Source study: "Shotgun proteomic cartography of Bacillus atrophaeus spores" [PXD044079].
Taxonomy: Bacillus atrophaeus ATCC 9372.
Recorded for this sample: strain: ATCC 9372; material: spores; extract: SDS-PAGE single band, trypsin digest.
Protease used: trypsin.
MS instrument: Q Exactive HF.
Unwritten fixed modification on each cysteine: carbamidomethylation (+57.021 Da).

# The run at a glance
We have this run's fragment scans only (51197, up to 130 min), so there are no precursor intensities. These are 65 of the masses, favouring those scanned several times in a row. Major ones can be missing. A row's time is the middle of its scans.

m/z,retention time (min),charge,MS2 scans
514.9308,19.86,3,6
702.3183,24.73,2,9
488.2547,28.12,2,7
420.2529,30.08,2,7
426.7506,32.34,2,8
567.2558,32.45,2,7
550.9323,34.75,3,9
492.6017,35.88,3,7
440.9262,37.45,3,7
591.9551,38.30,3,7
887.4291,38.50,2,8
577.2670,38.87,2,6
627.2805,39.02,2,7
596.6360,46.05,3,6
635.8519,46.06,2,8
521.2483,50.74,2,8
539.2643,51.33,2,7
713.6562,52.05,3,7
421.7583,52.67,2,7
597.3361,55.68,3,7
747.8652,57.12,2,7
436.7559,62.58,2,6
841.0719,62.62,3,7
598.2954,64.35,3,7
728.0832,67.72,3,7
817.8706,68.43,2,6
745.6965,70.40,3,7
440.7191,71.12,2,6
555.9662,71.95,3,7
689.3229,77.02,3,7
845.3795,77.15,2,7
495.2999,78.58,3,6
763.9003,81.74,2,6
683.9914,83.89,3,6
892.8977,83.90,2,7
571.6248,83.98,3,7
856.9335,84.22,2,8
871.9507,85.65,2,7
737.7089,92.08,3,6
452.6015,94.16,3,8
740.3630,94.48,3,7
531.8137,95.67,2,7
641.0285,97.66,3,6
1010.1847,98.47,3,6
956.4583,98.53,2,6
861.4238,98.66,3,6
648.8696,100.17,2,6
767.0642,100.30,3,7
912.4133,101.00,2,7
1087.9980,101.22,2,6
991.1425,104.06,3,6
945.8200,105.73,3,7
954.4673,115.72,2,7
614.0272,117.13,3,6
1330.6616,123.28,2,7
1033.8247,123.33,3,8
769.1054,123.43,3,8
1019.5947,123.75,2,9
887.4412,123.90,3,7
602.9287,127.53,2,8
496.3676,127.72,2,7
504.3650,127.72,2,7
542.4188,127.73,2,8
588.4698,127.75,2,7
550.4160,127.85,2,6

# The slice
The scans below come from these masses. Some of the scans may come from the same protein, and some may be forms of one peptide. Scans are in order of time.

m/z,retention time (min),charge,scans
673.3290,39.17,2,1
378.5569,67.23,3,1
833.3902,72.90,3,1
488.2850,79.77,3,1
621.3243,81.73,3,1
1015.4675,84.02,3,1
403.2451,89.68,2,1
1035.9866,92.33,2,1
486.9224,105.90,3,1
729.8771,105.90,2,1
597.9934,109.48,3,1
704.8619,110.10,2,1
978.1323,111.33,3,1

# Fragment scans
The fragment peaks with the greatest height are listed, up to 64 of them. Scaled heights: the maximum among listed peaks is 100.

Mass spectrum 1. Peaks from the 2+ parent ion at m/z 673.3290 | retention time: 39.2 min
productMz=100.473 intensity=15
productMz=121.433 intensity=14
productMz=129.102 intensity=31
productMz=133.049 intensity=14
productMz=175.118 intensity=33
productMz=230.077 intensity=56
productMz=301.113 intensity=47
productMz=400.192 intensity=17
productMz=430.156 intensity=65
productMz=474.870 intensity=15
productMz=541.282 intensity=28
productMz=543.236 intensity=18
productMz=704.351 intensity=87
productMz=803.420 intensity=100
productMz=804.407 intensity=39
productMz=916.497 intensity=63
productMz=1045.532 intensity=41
Best hit: DNAEIVYGHTAR (0.99)
Fragment assignments: 175.118 [y1], 230.077 [b2], 301.113 [b3], 430.156 [b4], 541.282 [y5], 543.236 [b5], 704.351 [y6], 803.420 [y7], 916.497 [y8], 1045.532 [y9]

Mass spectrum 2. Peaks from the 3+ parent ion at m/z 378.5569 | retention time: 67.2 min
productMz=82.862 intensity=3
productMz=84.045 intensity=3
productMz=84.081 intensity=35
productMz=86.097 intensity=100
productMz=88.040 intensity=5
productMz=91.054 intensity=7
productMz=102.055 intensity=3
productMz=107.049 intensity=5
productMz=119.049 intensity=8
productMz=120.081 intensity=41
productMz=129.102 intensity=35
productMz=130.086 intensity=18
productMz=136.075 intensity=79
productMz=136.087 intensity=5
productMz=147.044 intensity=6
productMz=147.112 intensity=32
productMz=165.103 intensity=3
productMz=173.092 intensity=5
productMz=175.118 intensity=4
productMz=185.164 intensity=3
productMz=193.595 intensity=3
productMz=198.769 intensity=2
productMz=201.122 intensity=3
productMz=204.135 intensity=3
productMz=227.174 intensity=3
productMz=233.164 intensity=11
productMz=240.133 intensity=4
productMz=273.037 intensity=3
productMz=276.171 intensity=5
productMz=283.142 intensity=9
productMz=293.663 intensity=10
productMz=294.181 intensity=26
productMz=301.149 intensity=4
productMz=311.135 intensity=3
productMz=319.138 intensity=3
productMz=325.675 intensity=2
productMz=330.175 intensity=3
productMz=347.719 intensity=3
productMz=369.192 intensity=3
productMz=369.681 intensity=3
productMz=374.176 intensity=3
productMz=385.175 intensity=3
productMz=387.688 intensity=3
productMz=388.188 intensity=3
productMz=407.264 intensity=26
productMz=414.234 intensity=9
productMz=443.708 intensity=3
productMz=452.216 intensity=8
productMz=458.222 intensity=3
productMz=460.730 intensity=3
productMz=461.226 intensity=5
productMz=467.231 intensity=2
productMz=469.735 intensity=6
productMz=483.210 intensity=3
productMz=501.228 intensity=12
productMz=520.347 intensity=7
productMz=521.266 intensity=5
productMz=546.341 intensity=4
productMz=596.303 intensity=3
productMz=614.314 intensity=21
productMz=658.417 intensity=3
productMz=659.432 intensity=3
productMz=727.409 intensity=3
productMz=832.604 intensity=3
Best hit: AEKGDLILFK (0.99)
Fragment assignments: 84.045 [imm E-18], 84.081 [imm K-17], 86.097 [imm L/I], 88.040 [imm D], 102.055 [imm E], 120.081 [imm F], 129.102 [y1-18], 130.086 [y1-17], 147.112 [y1], 173.092 [a2], 204.135 [y3^2], 227.174 [int(LI)], 276.171 [y2-18], 294.181 [y2], 301.149 [int(KGD)], 407.264 [y3], 414.234 [int(KGDL)], 501.228 [b5], 520.347 [y4], 596.303 [b6-18], 614.314 [b6]

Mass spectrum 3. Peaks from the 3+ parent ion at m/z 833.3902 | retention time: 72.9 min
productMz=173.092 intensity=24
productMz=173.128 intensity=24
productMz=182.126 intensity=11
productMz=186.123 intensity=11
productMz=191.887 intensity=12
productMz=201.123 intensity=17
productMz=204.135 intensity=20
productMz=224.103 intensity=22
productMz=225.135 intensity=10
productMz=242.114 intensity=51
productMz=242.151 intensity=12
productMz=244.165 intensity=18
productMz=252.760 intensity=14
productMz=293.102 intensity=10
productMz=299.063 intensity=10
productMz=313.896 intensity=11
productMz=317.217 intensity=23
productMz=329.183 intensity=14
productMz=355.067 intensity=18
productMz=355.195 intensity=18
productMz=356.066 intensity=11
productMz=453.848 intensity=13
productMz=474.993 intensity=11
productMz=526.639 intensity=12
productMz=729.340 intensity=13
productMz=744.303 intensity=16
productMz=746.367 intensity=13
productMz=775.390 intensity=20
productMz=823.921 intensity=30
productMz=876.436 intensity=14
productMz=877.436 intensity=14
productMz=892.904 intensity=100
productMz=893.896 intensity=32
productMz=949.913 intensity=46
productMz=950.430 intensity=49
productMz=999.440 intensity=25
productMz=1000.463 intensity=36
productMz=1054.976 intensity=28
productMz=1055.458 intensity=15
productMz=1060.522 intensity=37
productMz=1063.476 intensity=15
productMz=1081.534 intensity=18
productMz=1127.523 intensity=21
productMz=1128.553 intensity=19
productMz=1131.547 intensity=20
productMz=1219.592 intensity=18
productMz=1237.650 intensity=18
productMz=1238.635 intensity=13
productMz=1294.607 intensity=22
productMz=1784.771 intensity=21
Best hit: ATSIQVNPDDYYAGEKENGELGK (0.90)
Fragment assignments: 173.092 [b2], 173.128 [int(SI-28)], 186.123 [y2-18], 201.123 [int(SI)], 204.135 [y2], 242.114 [b3-18], 317.217 [y3], 355.195 [b4-18], 729.340 [y13^2], 746.367 [y7], 892.904 [y16^2], 949.913 [y17^2], 999.440 [y18^2], 1054.976 [y19-17^2], 1060.522 [y10], 1063.476 [y19^2], 1131.547 [y11], 1294.607 [y12], 1784.771 [y16]

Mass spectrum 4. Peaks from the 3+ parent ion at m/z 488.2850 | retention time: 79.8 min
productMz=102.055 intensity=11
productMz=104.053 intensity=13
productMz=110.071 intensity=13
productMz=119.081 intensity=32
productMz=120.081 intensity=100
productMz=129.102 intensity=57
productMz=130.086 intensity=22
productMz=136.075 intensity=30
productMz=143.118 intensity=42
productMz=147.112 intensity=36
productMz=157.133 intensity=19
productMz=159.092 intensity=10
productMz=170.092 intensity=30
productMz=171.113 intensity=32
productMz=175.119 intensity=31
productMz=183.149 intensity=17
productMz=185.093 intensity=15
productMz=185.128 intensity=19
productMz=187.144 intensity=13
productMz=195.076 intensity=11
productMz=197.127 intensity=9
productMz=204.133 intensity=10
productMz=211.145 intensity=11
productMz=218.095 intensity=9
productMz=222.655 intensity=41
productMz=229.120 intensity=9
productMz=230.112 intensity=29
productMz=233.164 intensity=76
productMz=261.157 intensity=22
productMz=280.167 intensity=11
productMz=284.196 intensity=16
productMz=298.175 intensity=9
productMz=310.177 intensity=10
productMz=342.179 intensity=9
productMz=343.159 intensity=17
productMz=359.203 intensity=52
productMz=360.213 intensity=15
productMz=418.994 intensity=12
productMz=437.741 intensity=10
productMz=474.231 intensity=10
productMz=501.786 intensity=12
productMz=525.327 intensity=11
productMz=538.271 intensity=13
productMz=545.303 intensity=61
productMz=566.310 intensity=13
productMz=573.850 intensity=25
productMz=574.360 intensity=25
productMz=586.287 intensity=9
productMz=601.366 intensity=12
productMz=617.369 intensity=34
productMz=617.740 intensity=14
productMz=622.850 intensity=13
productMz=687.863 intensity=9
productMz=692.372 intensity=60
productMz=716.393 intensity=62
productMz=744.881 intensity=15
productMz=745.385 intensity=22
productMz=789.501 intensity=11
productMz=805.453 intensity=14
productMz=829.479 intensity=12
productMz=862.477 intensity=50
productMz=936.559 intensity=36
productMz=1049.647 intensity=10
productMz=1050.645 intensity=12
Best hit: TQSPIFLRPIYK (0.99)
Fragment assignments: 120.081 [imm F], 129.102 [y1-18], 130.086 [y1-17], 136.075 [imm Y], 147.112 [y1], 230.112 [b2], 280.167 [int(SPI-18)], 298.175 [int(SPI)], 310.177 [y2], 525.327 [y8^2], 573.850 [y9^2], 617.369 [y10^2], 789.501 [y6], 936.559 [y7], 1049.647 [y8], 1050.645 [y8+i]

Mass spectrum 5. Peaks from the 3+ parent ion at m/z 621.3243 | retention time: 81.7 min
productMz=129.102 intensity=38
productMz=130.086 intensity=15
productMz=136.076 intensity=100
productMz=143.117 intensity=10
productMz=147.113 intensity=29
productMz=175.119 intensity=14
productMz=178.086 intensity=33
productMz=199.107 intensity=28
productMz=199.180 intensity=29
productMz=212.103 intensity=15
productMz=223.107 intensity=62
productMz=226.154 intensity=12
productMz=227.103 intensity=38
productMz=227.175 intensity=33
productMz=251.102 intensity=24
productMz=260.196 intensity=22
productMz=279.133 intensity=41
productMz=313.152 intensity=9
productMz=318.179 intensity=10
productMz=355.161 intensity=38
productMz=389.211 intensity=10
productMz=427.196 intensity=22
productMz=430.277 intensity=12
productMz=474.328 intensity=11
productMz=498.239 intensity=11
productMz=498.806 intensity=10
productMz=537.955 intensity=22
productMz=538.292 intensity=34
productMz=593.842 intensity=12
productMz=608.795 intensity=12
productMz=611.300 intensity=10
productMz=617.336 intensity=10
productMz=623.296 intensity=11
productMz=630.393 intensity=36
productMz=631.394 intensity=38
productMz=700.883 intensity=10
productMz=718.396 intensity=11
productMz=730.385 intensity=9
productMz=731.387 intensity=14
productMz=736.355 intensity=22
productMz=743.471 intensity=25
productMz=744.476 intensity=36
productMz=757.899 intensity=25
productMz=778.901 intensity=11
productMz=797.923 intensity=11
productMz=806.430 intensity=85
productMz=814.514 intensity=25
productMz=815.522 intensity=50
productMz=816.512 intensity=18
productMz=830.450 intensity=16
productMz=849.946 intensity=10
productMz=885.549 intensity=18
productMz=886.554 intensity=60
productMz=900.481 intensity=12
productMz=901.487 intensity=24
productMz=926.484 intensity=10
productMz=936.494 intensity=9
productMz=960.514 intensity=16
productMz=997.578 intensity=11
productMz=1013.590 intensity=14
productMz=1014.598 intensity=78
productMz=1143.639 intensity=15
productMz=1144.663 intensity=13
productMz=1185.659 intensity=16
Best hit: YSPNTNPKEIEDTILK (0.99)
Fragment assignments: 129.102 [y1-18], 130.086 [y1-17], 136.076 [imm Y], 147.113 [y1], 223.107 [a2], 251.102 [b2], 260.196 [y2], 313.152 [int(PNT)], 474.328 [y4], 537.955 [y14^3], 538.292 [y14^3+i], 700.883 [y12^2], 718.396 [y6], 757.899 [y13^2], 797.923 [y14-17^2], 806.430 [y14^2], 849.946 [y15^2], 960.514 [y8], 1185.659 [y10]

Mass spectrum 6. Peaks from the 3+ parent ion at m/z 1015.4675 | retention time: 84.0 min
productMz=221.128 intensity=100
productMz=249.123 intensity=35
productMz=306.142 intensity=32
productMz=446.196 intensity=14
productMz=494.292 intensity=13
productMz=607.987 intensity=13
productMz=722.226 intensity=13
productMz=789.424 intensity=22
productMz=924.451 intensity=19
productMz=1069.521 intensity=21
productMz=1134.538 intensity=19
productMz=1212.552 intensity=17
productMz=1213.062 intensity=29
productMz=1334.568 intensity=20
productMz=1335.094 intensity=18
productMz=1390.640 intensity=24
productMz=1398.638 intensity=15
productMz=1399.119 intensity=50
Best hit: TFGADEGNDYQLEDVKQTEDGTHFSIK (0.90)
Fragment assignments: 221.128 [a2], 249.123 [b2], 306.142 [b3], 494.292 [y4], 789.424 [y7], 1069.521 [y18^2], 1134.538 [y10], 1212.552 [y21^2], 1213.062 [y21^2+i], 1398.638 [y25^2]

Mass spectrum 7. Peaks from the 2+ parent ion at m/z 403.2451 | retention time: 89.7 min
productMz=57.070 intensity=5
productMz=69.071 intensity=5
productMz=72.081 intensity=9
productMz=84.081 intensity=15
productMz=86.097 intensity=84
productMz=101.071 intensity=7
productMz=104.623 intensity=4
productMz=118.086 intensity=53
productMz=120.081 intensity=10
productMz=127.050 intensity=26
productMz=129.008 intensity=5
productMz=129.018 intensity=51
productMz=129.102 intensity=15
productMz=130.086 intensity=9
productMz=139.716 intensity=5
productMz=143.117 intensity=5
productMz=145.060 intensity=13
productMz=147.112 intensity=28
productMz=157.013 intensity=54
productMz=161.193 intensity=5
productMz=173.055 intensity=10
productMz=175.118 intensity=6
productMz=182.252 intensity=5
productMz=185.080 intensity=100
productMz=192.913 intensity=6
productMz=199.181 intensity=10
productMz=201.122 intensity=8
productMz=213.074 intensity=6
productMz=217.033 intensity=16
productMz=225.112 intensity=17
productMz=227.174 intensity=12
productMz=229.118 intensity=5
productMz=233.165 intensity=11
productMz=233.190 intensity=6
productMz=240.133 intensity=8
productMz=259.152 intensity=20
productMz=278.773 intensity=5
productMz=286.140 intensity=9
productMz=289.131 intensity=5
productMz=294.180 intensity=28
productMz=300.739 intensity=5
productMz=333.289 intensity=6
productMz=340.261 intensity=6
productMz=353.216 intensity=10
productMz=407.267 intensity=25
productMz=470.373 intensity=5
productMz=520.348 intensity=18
Against scan 2, the neutral mass is about 328.17 Da lighter. Shared peaks include that scan's y1, y2, y3 and y4. Shifted by that mass: scan 2's b5 to 173.055 (b2 here), b6 to 286.140 (b3 here).
Best hit: GDLILFK (0.99)
Fragment assignments: 84.081 [imm K-17], 86.097 [imm L/I], 120.081 [imm F], 129.102 [y1-18], 130.086 [y1-17], 145.060 [a2], 147.112 [y1], 173.055 [b2], 286.140 [b3], 294.180 [y2], 340.261 [int(LIL)], 407.267 [y3], 520.348 [y4]

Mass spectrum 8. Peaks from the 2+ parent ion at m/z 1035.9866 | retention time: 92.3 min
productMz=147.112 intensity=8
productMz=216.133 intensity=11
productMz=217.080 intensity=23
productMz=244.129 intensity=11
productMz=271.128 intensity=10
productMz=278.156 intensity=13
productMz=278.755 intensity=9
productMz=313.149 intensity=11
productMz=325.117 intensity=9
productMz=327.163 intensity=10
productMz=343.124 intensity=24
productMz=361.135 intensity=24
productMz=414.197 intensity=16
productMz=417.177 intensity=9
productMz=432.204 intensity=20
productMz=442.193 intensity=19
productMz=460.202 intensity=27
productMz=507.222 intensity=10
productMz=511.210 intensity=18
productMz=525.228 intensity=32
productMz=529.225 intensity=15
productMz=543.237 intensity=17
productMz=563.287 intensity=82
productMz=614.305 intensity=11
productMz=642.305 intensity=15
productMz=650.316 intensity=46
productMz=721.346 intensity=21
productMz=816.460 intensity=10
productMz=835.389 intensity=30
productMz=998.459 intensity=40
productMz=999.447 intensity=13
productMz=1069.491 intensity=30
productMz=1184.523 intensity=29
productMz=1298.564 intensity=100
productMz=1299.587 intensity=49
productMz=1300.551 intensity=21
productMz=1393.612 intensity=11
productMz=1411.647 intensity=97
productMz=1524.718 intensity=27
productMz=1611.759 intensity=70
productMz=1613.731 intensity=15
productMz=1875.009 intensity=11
Best hit: SESGVSIINDAYNASPTSMK (0.99)
Fragment assignments: 147.112 [y1], 217.080 [b2], 244.129 [int(SGV)], 278.156 [y2], 343.124 [b4-18], 361.135 [b4], 414.197 [int(INDA)], 417.177 [int(PTSM)], 432.204 [a5], 442.193 [b5-18], 460.202 [b5], 529.225 [b6-18], 563.287 [y5], 642.305 [b7-18], 650.316 [y6], 721.346 [y7], 835.389 [y8], 998.459 [y9], 1069.491 [y10], 1184.523 [y11], 1298.564 [y12], 1411.647 [y13], 1524.718 [y14], 1611.759 [y15]

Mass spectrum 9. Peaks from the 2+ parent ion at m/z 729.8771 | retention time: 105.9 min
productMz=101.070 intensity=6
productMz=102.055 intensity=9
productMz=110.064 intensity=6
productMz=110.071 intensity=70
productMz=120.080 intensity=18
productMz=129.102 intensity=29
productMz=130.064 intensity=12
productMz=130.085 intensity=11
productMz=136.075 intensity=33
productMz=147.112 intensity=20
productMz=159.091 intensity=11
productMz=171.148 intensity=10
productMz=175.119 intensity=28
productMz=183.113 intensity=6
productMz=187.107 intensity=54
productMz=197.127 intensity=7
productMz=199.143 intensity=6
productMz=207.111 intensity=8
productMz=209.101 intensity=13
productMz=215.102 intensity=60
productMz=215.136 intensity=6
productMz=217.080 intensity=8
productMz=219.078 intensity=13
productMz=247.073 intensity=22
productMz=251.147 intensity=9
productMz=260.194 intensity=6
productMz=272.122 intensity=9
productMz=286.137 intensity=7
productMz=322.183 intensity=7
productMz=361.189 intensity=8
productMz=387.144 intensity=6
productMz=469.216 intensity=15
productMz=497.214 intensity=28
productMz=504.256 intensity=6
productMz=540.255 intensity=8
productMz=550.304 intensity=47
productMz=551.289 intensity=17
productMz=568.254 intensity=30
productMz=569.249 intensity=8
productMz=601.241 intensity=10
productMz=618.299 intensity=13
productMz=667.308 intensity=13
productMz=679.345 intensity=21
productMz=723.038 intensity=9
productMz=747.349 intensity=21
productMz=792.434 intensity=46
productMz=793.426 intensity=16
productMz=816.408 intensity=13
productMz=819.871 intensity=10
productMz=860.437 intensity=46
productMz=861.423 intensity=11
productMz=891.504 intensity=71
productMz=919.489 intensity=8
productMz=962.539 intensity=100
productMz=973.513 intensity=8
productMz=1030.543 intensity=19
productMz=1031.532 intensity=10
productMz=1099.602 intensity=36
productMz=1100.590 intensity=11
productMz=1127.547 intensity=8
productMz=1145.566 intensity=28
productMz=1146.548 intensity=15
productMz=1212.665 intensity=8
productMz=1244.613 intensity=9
Best hit: DMLHAVLQTQFR (0.99)
Fragment assignments: 101.070 [imm Q], 110.071 [imm H], 120.080 [imm F], 175.119 [y1], 209.101 [int(HA)], 219.078 [a2], 247.073 [b2], 251.147 [int(LH)], 322.183 [y2], 497.214 [b4], 540.255 [a5], 550.304 [y9^2], 551.289 [y4], 568.254 [b5], 679.345 [y5], 792.434 [y6], 891.504 [y7], 962.539 [y8], 1099.602 [y9], 1212.665 [y10]

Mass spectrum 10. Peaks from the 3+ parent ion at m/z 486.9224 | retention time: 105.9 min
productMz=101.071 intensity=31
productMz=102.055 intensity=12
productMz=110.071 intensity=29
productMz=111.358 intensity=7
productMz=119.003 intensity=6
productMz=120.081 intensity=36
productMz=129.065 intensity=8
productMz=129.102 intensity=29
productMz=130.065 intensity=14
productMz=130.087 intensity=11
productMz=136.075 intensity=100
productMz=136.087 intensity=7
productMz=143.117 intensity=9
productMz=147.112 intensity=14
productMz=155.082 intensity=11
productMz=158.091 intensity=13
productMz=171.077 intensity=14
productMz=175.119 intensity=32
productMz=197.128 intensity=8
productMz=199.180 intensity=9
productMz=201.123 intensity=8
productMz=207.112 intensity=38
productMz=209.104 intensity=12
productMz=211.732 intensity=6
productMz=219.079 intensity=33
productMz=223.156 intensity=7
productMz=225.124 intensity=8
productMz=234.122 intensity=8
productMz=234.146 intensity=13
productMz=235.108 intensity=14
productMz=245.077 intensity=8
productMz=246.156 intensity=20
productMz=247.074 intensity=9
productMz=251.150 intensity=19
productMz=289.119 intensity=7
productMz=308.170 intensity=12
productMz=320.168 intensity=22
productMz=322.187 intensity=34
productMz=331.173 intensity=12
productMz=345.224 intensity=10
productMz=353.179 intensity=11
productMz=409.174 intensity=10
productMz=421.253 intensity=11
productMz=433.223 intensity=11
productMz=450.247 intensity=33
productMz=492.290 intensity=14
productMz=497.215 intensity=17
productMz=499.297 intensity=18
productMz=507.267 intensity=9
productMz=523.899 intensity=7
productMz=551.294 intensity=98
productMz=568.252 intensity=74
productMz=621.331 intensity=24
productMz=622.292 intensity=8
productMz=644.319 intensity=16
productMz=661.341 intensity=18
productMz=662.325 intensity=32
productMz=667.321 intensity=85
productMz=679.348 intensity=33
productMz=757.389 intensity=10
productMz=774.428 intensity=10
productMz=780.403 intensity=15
The same neutral mass as scan 9, in a different charge state and at about the same time. Shared peaks include that scan's b2, b4, b5, y1, y2, y4 and y5.
Best hit: DMLHAVLQTQFR (0.99)
Fragment assignments: 101.071 [imm Q], 110.071 [imm H], 120.081 [imm F], 158.091 [y1-17], 175.119 [y1], 209.104 [int(HA)], 219.079 [a2], 223.156 [int(LH-28)], 247.074 [b2], 251.150 [int(LH)], 308.170 [int(HAV)], 322.187 [y2], 331.173 [y5-18^2], 421.253 [int(LHAV)], 433.223 [y3-17], 450.247 [y3], 497.215 [b4], 551.294 [y4], 568.252 [b5], 661.341 [y5-18], 662.325 [y5-17], 667.321 [b6], 679.348 [y5], 774.428 [y6-18], 780.403 [b7]

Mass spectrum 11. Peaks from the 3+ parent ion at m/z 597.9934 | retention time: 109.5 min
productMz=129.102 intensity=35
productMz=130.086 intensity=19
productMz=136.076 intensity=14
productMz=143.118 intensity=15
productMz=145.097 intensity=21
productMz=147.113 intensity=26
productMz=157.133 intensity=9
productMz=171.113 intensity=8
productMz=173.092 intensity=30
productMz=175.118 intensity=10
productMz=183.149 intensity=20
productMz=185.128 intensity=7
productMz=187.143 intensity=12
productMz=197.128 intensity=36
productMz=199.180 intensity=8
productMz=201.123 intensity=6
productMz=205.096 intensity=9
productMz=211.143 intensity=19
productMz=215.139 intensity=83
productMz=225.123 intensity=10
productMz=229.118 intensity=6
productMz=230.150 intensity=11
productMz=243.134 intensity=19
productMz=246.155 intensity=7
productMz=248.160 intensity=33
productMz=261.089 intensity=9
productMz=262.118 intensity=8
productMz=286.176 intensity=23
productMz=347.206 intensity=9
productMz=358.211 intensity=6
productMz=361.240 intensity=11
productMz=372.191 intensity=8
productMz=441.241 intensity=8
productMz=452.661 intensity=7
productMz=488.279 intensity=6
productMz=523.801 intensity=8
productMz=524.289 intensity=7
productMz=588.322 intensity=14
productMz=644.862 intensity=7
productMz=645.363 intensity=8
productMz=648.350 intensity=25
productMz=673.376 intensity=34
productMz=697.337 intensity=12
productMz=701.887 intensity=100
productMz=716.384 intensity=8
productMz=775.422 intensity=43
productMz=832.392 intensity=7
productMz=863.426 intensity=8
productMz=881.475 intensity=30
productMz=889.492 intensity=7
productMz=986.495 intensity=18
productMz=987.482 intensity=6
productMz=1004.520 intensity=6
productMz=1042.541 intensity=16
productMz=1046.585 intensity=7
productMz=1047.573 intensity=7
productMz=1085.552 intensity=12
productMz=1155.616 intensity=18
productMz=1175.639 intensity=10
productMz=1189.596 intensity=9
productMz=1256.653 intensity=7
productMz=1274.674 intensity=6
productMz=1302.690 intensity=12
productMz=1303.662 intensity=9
Best hit: ELFGGIEGDRFPLLTK (0.99)
Fragment assignments: 129.102 [y1-18], 130.086 [y1-17], 143.118 [int(GI-28)], 147.113 [y1], 171.113 [int(GI)], 183.149 [int(PL-28)], 205.096 [int(FG)], 211.143 [int(PL)], 215.139 [a2], 225.123 [b2-18], 230.150 [y2-18], 243.134 [b2], 248.160 [y2], 262.118 [int(FGG)], 358.211 [int(FPL)], 361.240 [y3], 372.191 [b3-18], 523.801 [y9^2], 588.322 [y10^2], 644.862 [y11^2], 645.363 [y11^2+i], 673.376 [y12^2], 701.887 [y13^2], 775.422 [y14^2], 1046.585 [y9], 1175.639 [y10]

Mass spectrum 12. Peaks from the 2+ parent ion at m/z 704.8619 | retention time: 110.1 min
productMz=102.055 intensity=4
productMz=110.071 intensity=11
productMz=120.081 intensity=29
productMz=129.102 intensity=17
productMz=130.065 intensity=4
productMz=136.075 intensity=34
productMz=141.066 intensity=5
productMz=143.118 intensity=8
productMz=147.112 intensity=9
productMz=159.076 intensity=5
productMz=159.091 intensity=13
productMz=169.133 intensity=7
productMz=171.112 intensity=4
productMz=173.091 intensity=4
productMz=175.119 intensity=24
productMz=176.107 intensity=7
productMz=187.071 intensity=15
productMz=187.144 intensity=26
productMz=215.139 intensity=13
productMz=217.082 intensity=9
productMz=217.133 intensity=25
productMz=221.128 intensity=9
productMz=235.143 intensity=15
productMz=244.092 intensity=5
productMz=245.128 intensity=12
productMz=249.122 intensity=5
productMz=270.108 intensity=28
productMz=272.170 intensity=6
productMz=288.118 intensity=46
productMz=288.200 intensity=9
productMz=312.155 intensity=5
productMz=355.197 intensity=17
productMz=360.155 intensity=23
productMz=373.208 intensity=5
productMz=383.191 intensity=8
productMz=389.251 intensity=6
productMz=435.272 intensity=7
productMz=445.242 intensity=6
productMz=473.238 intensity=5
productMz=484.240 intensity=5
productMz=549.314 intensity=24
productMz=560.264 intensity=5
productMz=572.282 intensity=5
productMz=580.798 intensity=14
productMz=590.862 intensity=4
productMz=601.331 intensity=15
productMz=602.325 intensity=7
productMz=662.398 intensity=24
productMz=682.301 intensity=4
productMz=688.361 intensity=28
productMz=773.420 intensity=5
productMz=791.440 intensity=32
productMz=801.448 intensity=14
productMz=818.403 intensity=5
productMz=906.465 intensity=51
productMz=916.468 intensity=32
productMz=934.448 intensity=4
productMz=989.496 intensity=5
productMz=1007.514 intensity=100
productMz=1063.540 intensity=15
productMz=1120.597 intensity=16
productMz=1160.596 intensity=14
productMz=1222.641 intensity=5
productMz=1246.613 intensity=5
Best hit: FTPFDISPDTLR (0.99)
Fragment assignments: 120.081 [imm F], 175.119 [y1], 221.128 [a2], 249.122 [b2], 288.200 [y2], 360.155 [int(PFD)], 389.251 [y3], 473.238 [int(PFDI)], 572.282 [y10-17^2], 580.798 [y10^2], 601.331 [y5], 688.361 [y6], 801.448 [y7], 916.468 [y8], 1063.540 [y9], 1160.596 [y10]
Probable second peptide in the scan: ADTLTDEINFLR (2+), giving 187.071 [b2], 288.118 [b3], 435.272 [y3], 549.314 [y4], 662.398 [y5], 791.440 [y6], 906.465 [y7], 1007.514 [y8], 1120.597 [y9]

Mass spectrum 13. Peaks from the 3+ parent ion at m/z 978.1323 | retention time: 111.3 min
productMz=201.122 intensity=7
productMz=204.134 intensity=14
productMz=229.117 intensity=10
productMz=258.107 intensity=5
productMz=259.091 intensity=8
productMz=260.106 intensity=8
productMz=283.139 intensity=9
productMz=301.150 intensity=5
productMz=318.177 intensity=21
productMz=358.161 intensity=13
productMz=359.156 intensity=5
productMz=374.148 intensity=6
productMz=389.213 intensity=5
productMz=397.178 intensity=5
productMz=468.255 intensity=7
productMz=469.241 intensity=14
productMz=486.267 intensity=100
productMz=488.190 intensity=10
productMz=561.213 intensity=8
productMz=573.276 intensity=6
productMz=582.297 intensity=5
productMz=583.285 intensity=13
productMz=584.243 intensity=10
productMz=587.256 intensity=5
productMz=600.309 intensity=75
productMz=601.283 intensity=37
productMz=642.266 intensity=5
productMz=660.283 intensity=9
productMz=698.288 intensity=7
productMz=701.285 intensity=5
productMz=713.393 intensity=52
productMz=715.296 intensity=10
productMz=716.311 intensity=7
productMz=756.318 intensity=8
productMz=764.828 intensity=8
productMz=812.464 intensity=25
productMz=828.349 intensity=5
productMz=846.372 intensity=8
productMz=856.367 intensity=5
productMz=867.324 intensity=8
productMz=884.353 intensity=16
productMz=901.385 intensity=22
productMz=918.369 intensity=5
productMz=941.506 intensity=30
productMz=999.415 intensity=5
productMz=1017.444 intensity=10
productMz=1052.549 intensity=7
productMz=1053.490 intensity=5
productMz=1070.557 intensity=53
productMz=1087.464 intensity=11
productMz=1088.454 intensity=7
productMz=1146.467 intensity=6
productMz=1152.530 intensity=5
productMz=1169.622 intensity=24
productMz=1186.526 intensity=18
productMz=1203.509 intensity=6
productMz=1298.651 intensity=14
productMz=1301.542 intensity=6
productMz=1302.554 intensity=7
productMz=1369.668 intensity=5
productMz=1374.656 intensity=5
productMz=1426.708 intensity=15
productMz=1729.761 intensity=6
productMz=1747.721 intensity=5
Best hit: GDHFLLPDDM[+15.9949]PDFTIEGACTLIVSHI picked at isotope +3 (0.30)
Fragment assignments: 600.309 [y11^2], 1052.549 [y10-18], 1070.557 [y10]

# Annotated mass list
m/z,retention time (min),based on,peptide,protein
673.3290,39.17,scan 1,DNAEIVYGHTAR,Mannose-6-phosphate isomerase (A0ABM5M1M9)
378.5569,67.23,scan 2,AEKGDLILFK,murF
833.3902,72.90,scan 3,ATSIQVNPDDYYAGEKENGELGK,Mannose-6-phosphate isomerase (A0ABM5M1M9)
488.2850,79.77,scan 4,TQSPIFLRPIYK,Mannose-6-phosphate isomerase (A0ABM5M1M9)
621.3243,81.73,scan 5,YSPNTNPKEIEDTILK,Glutathione peroxidase (A0ABM5LXW4)
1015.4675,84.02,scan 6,TFGADEGNDYQLEDVKQTEDGTHFSIK,murF
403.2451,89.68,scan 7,GDLILFK,murF
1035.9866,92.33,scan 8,SESGVSIINDAYNASPTSMK,murF
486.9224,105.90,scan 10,DMLHAVLQTQFR,murF
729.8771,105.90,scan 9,DMLHAVLQTQFR,murF
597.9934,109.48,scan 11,ELFGGIEGDRFPLLTK,Mannose-6-phosphate isomerase (A0ABM5M1M9)
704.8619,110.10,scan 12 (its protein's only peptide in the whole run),FTPFDISPDTLR,Spore coat associated protein (A0ABN3Z9Z0) (rests on one peptide)
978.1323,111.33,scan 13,GDHFLLPDDM[+15.9949]PDFTIEGACTLIVSHI picked at isotope +3 (only a guess),"Mannose-6-phosphate isomerase (A0ABM5M1M9), if the peptide is right"

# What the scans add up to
- Scans 1, 3, 4 and 11: 4 peptides of Mannose-6-phosphate isomerase (BATR1942_15780, A0ABM5M1M9). These scans cover residues 2-13, 70-85, 92-114 and 125-136 of its 316 residues. Scan 13 may belong here too.
- Scans 2, 6, 7, 8, 9 and 10: 5 peptides of UDP-N-acetylmuramoyl-tripeptide--D-alanyl-D-alanine ligase (murF, A0ABM5M5L4). These scans cover residues 122-133, 241-267, 322-341 and 429-438 of its 455 residues.